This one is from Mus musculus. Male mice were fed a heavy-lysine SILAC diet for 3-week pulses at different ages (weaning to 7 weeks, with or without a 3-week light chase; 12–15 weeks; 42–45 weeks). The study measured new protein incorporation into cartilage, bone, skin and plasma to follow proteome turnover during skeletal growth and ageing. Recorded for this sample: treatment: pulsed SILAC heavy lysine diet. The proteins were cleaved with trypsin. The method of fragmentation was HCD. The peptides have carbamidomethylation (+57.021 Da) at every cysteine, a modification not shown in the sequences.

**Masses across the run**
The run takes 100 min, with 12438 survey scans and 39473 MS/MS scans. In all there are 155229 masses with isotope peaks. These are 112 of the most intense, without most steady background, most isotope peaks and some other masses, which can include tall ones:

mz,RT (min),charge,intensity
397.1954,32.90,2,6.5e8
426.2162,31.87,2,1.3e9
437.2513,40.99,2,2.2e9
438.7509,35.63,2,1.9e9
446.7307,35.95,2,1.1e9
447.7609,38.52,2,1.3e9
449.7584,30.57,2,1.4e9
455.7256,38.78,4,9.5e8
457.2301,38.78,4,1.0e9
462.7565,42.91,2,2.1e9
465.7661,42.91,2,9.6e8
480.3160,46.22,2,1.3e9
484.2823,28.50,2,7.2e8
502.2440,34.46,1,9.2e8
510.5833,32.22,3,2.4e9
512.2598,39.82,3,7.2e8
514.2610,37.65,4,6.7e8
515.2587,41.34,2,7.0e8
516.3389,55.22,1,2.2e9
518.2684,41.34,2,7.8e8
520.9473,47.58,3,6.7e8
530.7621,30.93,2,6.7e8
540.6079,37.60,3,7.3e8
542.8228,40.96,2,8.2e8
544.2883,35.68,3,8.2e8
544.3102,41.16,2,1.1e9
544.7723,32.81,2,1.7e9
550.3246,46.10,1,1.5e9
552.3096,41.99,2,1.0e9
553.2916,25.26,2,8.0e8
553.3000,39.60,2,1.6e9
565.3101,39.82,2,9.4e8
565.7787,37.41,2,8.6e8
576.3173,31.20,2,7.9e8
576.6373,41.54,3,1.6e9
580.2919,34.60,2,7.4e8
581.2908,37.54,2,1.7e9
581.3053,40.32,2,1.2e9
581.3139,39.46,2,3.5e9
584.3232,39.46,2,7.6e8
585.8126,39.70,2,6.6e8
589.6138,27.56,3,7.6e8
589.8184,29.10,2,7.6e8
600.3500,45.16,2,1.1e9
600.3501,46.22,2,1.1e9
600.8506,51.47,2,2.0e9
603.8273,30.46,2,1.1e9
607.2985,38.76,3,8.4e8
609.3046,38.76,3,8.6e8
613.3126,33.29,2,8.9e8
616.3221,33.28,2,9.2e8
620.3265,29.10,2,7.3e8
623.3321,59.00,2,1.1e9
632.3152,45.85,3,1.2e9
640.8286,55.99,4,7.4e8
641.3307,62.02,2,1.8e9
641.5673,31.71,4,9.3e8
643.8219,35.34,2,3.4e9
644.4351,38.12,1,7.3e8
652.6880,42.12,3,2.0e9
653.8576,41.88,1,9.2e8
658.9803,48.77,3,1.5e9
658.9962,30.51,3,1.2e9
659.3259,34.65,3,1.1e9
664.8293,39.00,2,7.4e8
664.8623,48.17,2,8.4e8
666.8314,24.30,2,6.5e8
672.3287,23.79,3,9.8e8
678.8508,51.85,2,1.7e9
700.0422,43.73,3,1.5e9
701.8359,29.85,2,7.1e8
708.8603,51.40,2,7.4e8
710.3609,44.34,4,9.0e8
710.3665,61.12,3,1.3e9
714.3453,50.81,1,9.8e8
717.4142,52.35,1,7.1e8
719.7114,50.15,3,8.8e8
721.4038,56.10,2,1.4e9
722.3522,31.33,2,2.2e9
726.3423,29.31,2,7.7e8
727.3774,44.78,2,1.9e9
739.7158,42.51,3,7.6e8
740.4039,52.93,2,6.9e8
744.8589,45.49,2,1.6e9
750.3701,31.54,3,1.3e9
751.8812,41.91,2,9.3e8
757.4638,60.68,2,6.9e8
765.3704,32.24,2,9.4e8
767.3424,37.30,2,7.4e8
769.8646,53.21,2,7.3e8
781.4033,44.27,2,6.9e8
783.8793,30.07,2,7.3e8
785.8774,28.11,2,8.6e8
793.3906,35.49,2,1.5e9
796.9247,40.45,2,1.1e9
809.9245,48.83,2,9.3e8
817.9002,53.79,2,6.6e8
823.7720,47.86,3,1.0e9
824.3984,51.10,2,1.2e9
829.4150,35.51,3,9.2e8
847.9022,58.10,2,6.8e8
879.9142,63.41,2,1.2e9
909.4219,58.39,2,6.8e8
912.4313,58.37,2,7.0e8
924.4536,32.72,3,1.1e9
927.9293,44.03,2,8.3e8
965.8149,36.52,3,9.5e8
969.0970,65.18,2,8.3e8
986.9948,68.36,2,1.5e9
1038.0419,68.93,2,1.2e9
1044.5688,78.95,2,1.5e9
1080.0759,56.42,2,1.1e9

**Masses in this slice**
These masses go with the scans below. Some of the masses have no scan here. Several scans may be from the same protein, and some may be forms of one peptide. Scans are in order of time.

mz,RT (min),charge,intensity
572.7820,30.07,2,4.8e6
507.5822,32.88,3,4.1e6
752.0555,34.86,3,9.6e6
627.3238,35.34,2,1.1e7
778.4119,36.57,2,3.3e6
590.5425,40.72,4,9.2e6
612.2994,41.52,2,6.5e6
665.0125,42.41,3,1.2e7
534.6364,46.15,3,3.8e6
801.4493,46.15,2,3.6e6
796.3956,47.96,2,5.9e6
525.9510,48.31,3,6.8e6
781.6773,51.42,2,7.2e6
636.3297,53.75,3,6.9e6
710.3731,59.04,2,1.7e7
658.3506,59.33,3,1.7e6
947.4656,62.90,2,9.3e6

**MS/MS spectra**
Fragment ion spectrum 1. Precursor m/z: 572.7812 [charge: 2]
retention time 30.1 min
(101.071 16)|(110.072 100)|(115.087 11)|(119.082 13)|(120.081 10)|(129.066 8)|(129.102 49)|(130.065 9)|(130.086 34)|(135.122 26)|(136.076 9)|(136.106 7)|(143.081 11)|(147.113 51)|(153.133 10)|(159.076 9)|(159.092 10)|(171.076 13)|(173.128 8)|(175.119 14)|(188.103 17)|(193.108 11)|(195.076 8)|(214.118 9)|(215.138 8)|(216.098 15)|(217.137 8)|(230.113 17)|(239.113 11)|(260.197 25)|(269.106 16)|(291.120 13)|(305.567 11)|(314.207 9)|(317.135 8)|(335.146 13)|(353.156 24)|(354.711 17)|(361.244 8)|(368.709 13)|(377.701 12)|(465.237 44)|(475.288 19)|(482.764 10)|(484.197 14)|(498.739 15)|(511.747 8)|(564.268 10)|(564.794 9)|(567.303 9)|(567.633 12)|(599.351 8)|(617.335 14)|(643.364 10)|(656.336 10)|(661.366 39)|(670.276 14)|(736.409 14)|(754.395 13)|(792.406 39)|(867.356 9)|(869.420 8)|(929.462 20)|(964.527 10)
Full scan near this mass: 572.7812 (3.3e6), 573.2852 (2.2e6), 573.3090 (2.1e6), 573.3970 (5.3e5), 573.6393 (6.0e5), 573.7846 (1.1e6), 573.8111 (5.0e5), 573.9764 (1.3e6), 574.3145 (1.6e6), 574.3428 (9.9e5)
Proposed sequence: NTHMWSQIK
Assignment confidence: 99%
Ion assignments: 101.071 imm Q | 110.072 imm H | 129.102 y1-H2O | 130.086 y1-NH3 | 147.113 y1 | 159.092 imm W | 188.103 a2 | 216.098 b2 | 239.113 internal TH | 260.197 y2 | 269.106 internal HM | 335.146 b3-H2O | 353.156 b3 | 465.237 y7++ | 475.288 y4 | 484.197 b4 | 564.268 p-NH3++ | 661.366 y5 | 670.276 b5 | 792.406 y6 | 867.356 b7-H2O | 929.462 y7

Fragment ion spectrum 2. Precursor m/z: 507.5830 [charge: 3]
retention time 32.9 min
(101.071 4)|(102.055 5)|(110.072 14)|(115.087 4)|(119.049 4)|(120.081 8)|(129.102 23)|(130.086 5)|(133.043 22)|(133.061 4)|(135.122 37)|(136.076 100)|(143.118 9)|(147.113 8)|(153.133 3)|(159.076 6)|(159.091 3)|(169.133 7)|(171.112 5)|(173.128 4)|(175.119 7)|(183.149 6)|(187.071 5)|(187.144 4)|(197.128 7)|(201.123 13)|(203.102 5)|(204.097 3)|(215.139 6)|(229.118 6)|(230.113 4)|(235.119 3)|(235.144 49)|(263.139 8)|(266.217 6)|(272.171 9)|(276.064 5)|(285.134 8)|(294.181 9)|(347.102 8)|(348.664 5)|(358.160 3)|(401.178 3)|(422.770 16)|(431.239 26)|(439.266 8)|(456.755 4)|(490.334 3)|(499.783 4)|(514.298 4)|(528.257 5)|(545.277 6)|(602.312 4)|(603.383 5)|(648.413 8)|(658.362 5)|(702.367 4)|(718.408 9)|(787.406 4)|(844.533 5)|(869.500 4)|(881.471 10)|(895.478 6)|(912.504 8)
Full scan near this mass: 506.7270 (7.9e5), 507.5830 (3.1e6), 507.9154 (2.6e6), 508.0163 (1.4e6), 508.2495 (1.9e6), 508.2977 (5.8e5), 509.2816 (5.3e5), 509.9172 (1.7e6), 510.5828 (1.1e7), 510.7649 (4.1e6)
Proposed sequence: YVADCPINR(+0.98)HFK
Assignment confidence: 95%
Ion assignments: 110.072 imm H | 120.081 imm F | 129.102 y1-H2O | 130.086 y1-NH3 | 133.043 imm C(cam) | 136.076 imm Y | 143.118 internal VA-CO | 147.113 y1 | 159.076 internal AD-CO | 171.112 internal VA | 187.071 internal AD | 235.144 a2 | 263.139 b2 | 276.064 internal DC | 285.134 internal HF | 294.181 y2 | 347.102 internal ADC | 431.239 y3 | 456.755 y7++ | 528.257 y8-NH3++ | 702.367 y5 | 895.478 y7-NH3 | 912.504 y7

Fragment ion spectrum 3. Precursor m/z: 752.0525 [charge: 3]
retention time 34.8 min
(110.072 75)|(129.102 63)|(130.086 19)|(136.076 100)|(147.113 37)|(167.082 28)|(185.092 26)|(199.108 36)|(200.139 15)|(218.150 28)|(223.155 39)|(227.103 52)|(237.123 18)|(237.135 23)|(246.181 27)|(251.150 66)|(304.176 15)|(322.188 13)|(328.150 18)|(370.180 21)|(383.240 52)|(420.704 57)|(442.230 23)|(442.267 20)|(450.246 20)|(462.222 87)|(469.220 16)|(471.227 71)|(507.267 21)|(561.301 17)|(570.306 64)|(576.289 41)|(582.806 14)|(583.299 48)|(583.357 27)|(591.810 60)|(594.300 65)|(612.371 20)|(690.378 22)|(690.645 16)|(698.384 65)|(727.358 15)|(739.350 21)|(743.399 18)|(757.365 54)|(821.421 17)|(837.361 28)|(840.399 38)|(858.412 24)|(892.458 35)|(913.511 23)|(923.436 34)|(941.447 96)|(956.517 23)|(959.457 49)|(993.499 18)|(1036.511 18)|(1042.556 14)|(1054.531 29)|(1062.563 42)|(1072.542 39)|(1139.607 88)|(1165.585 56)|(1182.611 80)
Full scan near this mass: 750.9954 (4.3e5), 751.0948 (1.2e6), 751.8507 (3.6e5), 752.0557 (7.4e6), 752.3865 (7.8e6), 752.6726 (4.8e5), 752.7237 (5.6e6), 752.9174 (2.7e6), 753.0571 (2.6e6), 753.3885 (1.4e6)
Proposed sequence: HLAQGSYTTLPETR(+0.98)DTVHVK
Assignment confidence: 90%
Ion assignments: 110.072 imm H | 129.102 y1-H2O | 130.086 y1-NH3 | 136.076 imm Y | 147.113 y1 | 199.108 internal PE-CO | 223.155 a2 | 227.103 internal PE | 237.135 internal VH | 246.181 y2 | 251.150 b2 | 304.176 b3-H2O | 322.188 b3 | 328.150 internal PET | 370.180 b7-H2O++ | 383.240 y3 | 420.704 b8-H2O++ | 450.246 b4 | 471.227 b9-H2O++ | 507.267 b5 | 576.289 b6-H2O | 582.806 y10-H2O++ | 583.299 y10-NH3++ | 583.357 y5 | 591.810 y10++ | 594.300 b6 | 698.384 y6 | 739.350 b7-H2O | 757.365 b7 | 840.399 b8-H2O | 858.412 b8 | 941.447 b9-H2O | 956.517 y8 | 959.457 b9 | 993.499 y18-H2O++ | 1054.531 b19++ | 1072.542 b10 | 1165.585 y10-NH3 | 1182.611 y10

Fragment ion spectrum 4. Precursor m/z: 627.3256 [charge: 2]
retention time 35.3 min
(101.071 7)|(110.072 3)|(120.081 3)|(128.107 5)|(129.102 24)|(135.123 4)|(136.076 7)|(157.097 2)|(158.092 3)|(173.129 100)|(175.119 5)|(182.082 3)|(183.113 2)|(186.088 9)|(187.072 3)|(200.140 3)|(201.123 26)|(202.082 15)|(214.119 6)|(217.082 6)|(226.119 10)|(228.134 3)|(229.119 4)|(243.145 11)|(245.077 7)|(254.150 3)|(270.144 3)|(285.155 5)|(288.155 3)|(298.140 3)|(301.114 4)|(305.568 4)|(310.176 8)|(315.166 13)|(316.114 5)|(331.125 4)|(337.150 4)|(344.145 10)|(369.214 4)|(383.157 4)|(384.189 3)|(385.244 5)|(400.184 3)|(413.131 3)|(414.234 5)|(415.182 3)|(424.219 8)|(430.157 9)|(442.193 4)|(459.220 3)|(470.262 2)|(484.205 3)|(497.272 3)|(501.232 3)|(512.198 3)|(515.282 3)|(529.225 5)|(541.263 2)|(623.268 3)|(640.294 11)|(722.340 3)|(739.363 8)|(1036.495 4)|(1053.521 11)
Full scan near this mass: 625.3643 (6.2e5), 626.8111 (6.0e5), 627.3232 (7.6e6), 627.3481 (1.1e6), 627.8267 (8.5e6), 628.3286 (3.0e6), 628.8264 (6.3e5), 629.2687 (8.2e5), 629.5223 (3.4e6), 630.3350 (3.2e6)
Proposed sequence: TVSNLVSENKY
Assignment confidence: 99%
Ion assignments: 136.076 imm Y | 173.129 a2 | 182.082 y1 | 183.113 b2-H2O | 200.140 internal NL-CO | 201.123 b2 | 202.082 internal SN | 217.082 internal SE | 228.134 internal NL | 243.145 internal NK | 270.144 b3-H2O | 288.155 b3 | 310.176 y2 | 315.166 internal SNL | 331.125 internal SEN | 384.189 b4-H2O | 414.234 internal VSNL | 424.219 y3 | 459.220 internal SENK | 497.272 b5-H2O | 515.282 b5 | 623.268 y5-NH3 | 640.294 y5 | 722.340 y6-NH3 | 739.363 y6 | 1036.495 y9-NH3 | 1053.521 y9

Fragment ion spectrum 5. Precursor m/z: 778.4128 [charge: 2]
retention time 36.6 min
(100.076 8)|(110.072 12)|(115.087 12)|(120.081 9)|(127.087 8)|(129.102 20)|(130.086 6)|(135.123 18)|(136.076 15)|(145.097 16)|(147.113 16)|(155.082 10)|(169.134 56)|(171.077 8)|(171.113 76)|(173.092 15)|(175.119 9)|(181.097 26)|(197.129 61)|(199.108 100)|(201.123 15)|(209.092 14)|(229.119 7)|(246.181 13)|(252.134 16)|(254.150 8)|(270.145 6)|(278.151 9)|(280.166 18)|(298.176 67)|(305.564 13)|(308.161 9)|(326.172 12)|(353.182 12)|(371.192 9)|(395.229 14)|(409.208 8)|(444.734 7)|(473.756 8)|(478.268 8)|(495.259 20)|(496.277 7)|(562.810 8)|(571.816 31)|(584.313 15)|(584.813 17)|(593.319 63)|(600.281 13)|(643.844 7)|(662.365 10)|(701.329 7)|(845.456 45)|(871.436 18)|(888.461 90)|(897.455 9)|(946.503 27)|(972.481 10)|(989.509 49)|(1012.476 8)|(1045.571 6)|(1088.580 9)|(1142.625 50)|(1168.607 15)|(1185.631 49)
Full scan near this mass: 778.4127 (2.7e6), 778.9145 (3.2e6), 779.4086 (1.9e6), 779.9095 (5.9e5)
Proposed sequence: ATPTPVTPEMQ(+0.98)RVK
Assignment confidence: 35%
Not ruled out: ATPTPVTPEMQR(+0.98)VK [35%]
Ion assignments, assuming the first: 129.102 y1-H2O | 130.086 y1-NH3 | 145.097 a2 | 147.113 y1 | 155.082 b2-H2O | 173.092 b2 | 246.181 y2 | 252.134 b3-H2O | 270.145 b3 | 280.166 internal TPV-H2O | 298.176 internal TPV | 353.182 b4-H2O | 371.192 b4 | 395.229 internal PTPV | 444.734 y7++ | 495.259 y8++ | 496.277 internal PTPVT | 584.313 y10-H2O++ | 584.813 y10-H2O++ iso1 | 593.319 y10++ | 643.844 y11++ | 662.365 y5 | 871.436 y7-NH3 | 888.461 y7 | 972.481 y8-NH3 | 989.509 y8 | 1088.580 y9 | 1168.607 y10-NH3 | 1185.631 y10

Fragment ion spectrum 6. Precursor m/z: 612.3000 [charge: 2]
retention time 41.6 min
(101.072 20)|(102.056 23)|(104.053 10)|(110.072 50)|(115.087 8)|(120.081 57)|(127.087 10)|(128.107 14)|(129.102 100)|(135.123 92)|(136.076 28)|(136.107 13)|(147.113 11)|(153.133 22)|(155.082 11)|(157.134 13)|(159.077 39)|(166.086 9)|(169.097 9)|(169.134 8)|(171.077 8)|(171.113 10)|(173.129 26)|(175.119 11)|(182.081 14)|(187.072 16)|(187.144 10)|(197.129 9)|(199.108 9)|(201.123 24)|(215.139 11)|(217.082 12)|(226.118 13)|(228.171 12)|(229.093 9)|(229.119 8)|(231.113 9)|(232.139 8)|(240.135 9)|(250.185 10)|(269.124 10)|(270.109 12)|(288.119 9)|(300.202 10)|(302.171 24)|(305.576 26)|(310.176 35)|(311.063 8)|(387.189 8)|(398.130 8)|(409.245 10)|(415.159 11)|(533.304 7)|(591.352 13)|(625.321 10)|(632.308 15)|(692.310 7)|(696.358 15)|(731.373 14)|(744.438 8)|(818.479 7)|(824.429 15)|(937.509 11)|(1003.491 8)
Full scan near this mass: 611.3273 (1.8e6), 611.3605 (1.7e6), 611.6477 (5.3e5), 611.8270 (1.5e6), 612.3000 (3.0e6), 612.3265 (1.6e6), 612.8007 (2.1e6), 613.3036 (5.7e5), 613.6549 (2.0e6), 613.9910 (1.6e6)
Proposed sequence: DANNLASEVKY
Assignment confidence: 95%
Ion assignments: 102.056 imm E | 136.076 imm Y | 159.077 a2 | 182.081 y1 | 187.072 b2 | 310.176 y2 | 398.130 b4-NH3 | 409.245 y3 | 415.159 b4 | 625.321 y5 | 696.358 y6

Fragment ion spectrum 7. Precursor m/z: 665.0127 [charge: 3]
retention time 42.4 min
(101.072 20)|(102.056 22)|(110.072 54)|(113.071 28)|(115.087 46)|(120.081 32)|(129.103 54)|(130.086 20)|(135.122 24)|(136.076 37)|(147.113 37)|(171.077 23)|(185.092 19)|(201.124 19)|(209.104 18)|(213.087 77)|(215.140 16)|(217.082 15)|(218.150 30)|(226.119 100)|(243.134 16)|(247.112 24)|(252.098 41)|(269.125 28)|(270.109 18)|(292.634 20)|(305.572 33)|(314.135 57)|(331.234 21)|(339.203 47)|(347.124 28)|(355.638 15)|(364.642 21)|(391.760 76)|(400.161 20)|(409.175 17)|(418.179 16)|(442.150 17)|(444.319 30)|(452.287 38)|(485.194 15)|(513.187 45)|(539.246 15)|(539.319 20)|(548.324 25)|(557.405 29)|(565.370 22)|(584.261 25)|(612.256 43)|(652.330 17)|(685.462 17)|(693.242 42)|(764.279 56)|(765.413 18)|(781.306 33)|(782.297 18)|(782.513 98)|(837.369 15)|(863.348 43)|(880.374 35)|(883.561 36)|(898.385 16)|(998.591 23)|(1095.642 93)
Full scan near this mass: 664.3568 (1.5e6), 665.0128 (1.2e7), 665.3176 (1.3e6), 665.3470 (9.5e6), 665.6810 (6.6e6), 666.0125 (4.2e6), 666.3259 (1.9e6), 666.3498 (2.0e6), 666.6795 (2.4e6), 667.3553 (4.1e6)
Proposed sequence: ER(+0.98)GSCHAVPDTPQILLAK
Assignment confidence: 90%
Ion assignments: 101.072 imm Q | 102.056 a1 | 110.072 imm H | 129.103 y1-H2O | 130.086 y1-NH3 | 147.113 y1 | 185.092 internal PD-CO | 201.124 y2-NH3 | 209.104 internal HA | 213.087 internal PD | 217.082 internal DT | 218.150 y2 | 226.119 internal PQ | 269.125 b2-H2O | 270.109 b2-NH3 | 314.135 internal PDT | 331.234 y3 | 339.203 internal PQI | 355.638 b6-H2O++ | 364.642 b6++ | 391.760 y7++ | 400.161 b7++ | 442.150 internal GSCH | 444.319 y4 | 452.287 internal PQIL | 539.246 internal PDTPQ | 539.319 y10-H2O++ | 548.324 y10++ | 557.405 y5 | 565.370 internal PQILL | 652.330 internal PDTPQI | 685.462 y6 | 781.306 b7-H2O | 782.513 y7 | 880.374 b8-H2O | 883.561 y8 | 898.385 b8 | 998.591 y9 | 1095.642 y10

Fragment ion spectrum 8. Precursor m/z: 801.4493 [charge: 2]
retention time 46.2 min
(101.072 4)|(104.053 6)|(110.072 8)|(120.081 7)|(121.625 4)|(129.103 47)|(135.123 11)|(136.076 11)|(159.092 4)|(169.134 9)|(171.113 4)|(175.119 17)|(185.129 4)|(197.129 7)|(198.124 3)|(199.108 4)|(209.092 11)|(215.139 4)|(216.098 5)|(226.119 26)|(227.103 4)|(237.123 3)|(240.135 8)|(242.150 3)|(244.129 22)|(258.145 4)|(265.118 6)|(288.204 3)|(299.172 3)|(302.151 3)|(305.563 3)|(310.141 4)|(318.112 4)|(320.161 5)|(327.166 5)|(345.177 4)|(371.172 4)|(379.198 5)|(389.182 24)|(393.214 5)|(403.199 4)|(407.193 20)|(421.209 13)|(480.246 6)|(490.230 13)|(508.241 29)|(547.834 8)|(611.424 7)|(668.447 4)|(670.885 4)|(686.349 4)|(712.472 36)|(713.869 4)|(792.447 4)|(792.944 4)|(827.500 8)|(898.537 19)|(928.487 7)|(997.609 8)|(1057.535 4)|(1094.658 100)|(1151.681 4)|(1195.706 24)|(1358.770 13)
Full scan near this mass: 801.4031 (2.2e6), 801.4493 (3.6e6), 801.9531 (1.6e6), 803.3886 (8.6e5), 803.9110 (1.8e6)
Proposed sequence: DKYTPVADTPILIR
Assignment confidence: 99%
Ion assignments: 136.076 imm Y | 169.134 internal PV-CO | 171.113 internal VA | 175.119 y1 | 197.129 internal PV | 199.108 internal TP | 226.119 b2-H2O | 227.103 b2-NH3 | 237.123 internal YT-CO | 244.129 b2 | 265.118 internal YT | 288.204 y2 | 379.198 a3 | 389.182 b3-H2O | 393.214 internal KYT | 407.193 b3 | 480.246 a4 | 490.230 b4-H2O | 508.241 b4 | 547.834 y10++ | 611.424 y5 | 670.885 y12-H2O++ | 686.349 b6-H2O | 712.472 y6 | 792.447 p-H2O++ | 792.944 p-H2O++ iso1 | 827.500 y7 | 898.537 y8 | 997.609 y9 | 1094.658 y10 | 1195.706 y11 | 1358.770 y12

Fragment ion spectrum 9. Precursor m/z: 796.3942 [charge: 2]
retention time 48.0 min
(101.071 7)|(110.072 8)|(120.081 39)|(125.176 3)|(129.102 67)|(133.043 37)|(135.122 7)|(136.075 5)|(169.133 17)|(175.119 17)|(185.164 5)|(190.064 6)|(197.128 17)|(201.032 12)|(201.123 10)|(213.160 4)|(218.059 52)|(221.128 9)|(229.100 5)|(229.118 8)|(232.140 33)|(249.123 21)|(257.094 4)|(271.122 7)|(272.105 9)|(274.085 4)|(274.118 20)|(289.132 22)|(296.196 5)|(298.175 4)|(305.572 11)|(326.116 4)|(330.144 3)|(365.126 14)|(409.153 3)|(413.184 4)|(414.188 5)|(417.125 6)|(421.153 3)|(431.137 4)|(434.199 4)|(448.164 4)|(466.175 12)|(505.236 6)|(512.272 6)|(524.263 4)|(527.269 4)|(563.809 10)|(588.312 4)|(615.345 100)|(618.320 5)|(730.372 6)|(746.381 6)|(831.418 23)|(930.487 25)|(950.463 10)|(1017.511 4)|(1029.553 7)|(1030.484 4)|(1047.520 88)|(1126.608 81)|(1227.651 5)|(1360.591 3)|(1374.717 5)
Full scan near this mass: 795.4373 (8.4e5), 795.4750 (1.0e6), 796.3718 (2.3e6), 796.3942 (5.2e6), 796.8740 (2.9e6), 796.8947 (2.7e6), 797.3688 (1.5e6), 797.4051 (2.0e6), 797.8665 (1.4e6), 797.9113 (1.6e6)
Proposed sequence: GCFTPVVTDPITER
Assignment confidence: 99%
Ion assignments: 120.081 imm F | 133.043 imm C(cam) | 169.133 internal PV-CO | 175.119 y1 | 190.064 a2 | 197.128 internal PV | 201.123 internal VT | 218.059 b2 | 221.128 internal FT-CO | 249.123 internal FT | 296.196 internal PVV | 298.175 internal TPV | 365.126 b3 | 409.153 internal CFT | 448.164 b4-H2O | 466.175 b4 | 512.272 internal PVVTD | 563.809 y10++ | 615.345 y5 | 730.372 y6 | 831.418 y7 | 930.487 y8 | 1029.553 y9 | 1126.608 y10 | 1227.651 y11 | 1374.717 y12

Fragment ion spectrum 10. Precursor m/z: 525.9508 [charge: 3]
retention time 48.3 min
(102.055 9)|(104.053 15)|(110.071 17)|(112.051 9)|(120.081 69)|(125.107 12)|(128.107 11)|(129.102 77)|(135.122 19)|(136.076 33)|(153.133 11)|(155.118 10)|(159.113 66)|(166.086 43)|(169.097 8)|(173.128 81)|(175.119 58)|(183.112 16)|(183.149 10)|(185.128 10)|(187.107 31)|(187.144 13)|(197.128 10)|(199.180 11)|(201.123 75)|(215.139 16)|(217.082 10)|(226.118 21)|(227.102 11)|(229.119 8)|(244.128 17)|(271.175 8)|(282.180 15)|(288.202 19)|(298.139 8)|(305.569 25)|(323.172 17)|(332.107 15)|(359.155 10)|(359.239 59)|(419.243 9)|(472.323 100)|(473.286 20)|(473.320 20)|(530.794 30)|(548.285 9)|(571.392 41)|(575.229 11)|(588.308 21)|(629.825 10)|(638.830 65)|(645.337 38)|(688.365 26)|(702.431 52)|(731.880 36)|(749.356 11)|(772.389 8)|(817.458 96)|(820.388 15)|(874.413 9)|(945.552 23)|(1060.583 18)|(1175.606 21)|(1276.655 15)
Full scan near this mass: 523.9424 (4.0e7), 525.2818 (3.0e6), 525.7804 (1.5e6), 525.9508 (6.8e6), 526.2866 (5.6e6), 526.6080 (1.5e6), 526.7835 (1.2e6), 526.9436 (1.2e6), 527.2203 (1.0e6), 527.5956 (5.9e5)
Proposed sequence: LSVTDDKDMVLALR
Assignment confidence: 99%
Ion assignments: 104.053 imm M | 159.113 internal SV-CO | 169.097 internal SV-H2O | 173.128 a2 | 175.119 y1 | 183.112 b2-H2O | 185.128 internal LA | 187.107 internal SV | 201.123 b2 | 217.082 internal TD | 244.128 internal DK | 271.175 y2-NH3 | 282.180 b3-H2O | 288.202 y2 | 332.107 internal TDD | 359.155 internal DDK | 359.239 y3 | 472.323 y4 | 530.794 y9++ | 571.392 y5 | 588.308 y10++ | 629.825 y11-H2O++ | 638.830 y11++ | 688.365 y12++ | 702.431 y6 | 731.880 y13++ | 817.458 y7 | 874.413 b8 | 945.552 y8 | 1060.583 y9 | 1175.606 y10 | 1276.655 y11

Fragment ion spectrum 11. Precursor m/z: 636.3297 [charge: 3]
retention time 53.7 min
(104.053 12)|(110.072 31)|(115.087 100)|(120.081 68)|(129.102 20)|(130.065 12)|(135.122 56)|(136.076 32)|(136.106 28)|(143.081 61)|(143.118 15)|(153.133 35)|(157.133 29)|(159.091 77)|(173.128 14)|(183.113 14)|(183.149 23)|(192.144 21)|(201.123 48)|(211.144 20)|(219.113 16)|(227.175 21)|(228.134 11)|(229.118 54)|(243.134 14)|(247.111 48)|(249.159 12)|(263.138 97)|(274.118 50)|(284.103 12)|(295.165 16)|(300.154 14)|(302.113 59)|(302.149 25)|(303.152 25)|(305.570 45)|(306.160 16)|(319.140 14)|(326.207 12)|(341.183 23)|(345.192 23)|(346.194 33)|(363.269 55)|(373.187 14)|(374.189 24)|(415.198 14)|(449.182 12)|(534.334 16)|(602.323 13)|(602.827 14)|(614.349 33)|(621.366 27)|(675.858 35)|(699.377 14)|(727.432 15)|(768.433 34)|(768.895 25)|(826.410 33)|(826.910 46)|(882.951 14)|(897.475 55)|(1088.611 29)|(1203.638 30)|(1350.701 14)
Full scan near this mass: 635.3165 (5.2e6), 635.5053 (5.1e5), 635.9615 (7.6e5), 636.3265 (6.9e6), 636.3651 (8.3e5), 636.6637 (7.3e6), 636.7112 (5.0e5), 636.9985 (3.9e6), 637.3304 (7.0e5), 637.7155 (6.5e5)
Proposed sequence: AAIDWFDGK(+6.02)EFSGNPIK(+6.02)
Assignment confidence: 99%
Ion assignments: 115.087 a2 | 120.081 imm F | 135.122 y1-H2O | 136.106 y1-NH3 | 143.081 b2 | 153.133 y1 | 159.091 imm W | 300.154 internal AID | 363.269 y3 | 415.198 internal IDW | 449.182 internal DWF | 534.334 y5 | 602.323 y11++ | 602.827 y11++ iso1 | 621.366 y6 | 675.858 y12++ | 768.433 y7 | 768.895 y13++ | 826.410 y14++ | 826.910 y14++ iso1 | 882.951 y15++ | 897.475 y8 | 1088.611 y10 | 1203.638 y11 | 1350.701 y12

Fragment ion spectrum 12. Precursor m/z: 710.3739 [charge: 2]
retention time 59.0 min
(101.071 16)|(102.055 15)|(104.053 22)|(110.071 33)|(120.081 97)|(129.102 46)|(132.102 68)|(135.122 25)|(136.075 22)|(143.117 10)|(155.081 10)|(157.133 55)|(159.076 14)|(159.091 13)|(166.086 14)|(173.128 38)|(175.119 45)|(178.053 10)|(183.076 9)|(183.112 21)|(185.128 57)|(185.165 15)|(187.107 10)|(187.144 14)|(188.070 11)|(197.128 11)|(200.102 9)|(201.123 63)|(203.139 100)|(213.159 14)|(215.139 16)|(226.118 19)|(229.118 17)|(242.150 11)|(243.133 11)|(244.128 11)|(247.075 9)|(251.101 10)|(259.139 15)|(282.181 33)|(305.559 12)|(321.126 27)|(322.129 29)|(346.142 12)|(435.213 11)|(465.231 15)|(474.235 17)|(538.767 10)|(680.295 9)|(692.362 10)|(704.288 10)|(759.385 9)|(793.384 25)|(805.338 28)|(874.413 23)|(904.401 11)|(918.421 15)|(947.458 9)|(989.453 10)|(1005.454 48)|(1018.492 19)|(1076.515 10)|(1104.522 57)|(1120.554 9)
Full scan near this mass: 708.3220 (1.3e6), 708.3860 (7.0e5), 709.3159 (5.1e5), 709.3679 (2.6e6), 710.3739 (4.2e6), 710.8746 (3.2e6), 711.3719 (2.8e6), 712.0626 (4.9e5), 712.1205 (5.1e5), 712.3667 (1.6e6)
Against scan 10, the neutral mass is about 156.10 Da lighter. Shared peaks include scan 10's b2 and b8. Shifted by that mass: that scan's y2 to 132.102 (y1 here), y3 to 203.139 (y2 here), y11 to 1120.554 (y10 here).
Proposed sequence: LSVTDDKDMVLAL
Assignment confidence: 99%
Ion assignments: 104.053 imm M | 132.102 y1 | 173.128 a2 | 183.112 b2-H2O | 185.128 y2-H2O | 201.123 b2 | 203.139 y2 | 282.181 b3-H2O | 346.142 internal DMV | 474.235 internal KDMV | 759.385 b7 | 874.413 b8 | 1005.454 b9 | 1104.522 b10 | 1120.554 y10

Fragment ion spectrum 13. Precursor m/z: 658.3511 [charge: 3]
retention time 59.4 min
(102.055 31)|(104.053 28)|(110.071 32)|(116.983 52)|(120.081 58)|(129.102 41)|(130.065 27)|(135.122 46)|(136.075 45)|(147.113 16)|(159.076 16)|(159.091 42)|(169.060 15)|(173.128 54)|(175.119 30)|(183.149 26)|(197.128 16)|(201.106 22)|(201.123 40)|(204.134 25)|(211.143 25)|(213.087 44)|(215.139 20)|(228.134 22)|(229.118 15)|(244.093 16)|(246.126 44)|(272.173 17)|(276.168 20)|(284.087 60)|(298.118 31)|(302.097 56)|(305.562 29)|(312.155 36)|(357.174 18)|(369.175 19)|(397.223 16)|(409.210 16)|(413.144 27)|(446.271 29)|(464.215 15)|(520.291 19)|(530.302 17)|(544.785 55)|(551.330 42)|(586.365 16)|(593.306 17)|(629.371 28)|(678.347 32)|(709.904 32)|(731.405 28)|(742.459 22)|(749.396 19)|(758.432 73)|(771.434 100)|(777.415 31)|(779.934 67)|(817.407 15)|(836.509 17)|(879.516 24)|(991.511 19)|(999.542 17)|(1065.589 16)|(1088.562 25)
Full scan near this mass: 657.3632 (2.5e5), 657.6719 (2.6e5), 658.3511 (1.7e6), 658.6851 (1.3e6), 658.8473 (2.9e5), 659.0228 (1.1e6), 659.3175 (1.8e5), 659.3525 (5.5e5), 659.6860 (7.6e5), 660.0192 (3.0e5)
Proposed sequence: EGDLPPLWWHIVTR(+0.98)PR
Assignment confidence: 90%
Ion assignments: 102.055 a1 | 110.071 imm H | 159.076 a2 | 159.091 imm W | 169.060 b2-H2O | 175.119 y1 | 272.173 y2 | 284.087 b3-H2O | 302.097 b3 | 397.223 internal PLW | 530.302 y4 | 629.371 y5 | 731.405 y11++ | 742.459 y6 | 771.434 y12-NH3++ | 779.934 y12++ | 817.407 internal PPLWWH | 879.516 y7 | 1065.589 y8

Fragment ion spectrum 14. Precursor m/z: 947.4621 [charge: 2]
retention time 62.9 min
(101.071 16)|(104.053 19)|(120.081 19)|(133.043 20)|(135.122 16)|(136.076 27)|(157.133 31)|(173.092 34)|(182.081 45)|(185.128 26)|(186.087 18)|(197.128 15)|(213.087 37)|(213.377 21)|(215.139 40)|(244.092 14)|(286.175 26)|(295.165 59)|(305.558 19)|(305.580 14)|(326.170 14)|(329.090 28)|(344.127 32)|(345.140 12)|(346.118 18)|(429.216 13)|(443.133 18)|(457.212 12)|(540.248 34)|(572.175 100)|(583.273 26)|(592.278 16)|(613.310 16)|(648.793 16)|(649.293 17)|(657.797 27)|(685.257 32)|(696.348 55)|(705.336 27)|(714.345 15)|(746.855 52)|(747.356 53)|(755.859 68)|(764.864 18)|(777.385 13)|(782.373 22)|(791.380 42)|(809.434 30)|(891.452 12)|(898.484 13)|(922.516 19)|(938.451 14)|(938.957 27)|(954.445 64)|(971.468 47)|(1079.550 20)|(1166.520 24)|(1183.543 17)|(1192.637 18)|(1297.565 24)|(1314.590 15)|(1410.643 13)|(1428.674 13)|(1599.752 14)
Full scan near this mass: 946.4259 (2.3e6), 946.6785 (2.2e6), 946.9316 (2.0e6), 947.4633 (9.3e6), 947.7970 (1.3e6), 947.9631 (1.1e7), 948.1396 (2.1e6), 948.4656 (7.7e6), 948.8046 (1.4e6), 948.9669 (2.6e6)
Proposed sequence: QGCNEILRPDMLTALY
Assignment confidence: 99%
Ion assignments: 101.071 a1 | 104.053 imm M | 133.043 imm C(cam) | 136.076 imm Y | 157.133 internal AL-CO | 173.092 internal TA | 182.081 y1 | 185.128 internal AL | 186.087 b2 | 197.128 internal LT-H2O | 213.087 internal PD | 215.139 internal LT | 244.092 internal NE | 286.175 internal LTA | 295.165 y2 | 329.090 b3-NH3 | 344.127 internal PDM | 346.118 b3 | 443.133 b4-NH3 | 457.212 internal PDML | 572.175 b5-NH3 | 583.273 b10-H2O++ | 592.278 b10++ | 648.793 b11-H2O++ | 649.293 b11-H2O++ iso1 | 657.797 b11++ | 685.257 b6-NH3 | 705.336 b12-H2O++ | 714.345 b12++ | 755.859 b13-H2O++ | 764.864 b13++ | 791.380 b14-H2O++ | 938.451 p-H2O++ | 938.957 p-H2O++ iso1 | 954.445 b8-NH3 | 971.468 b8 | 1079.550 y9 | 1166.520 b10-NH3 | 1183.543 b10 | 1192.637 y10 | 1297.565 b11-NH3 | 1314.590 b11 | 1410.643 b12-NH3 | 1599.752 b14

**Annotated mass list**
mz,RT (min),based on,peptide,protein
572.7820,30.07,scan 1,NTHMWSQIK,Neb
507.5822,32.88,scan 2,YVADCPINR(+0.98)HFK,Neb
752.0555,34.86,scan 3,HLAQGSYTTLPETR(+0.98)DTVHVK,Neb
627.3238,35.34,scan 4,TVSNLVSENKY,Neb
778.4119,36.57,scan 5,ATPTPVTPEMQ(+0.98)RVK (only a guess),"Neb, if the peptide is right"
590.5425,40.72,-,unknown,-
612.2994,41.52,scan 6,DANNLASEVKY,Neb
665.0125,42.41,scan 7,ER(+0.98)GSCHAVPDTPQILLAK,Neb
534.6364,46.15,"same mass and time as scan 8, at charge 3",DKYTPVADTPILIR,Neb
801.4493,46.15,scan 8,DKYTPVADTPILIR,Neb
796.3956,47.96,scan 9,GCFTPVVTDPITER,Neb
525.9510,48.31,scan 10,LSVTDDKDMVLALR,Neb
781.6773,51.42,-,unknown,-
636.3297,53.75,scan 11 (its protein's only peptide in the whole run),AAIDWFDGK(+6.02)EFSGNPIK(+6.02),Fus (rests on one peptide)
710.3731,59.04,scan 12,LSVTDDKDMVLAL,Neb
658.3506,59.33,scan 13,EGDLPPLWWHIVTR(+0.98)PR,Ndufb9
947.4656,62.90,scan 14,QGCNEILRPDMLTALY,Neb

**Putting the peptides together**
- Scans 1, 2, 3, 4, 6, 7, 8, 9, 10, 12 and 14: 11 peptides of Nebulin (Neb, A0A571BF58). These scans cover residues 5964-5977, 6108-6119, 6175-6199, 6353-6366, 6383-6411, 6418-6437, 6581-6591 and 7299-7312 of its 7523 residues. Scan 5 may belong here too.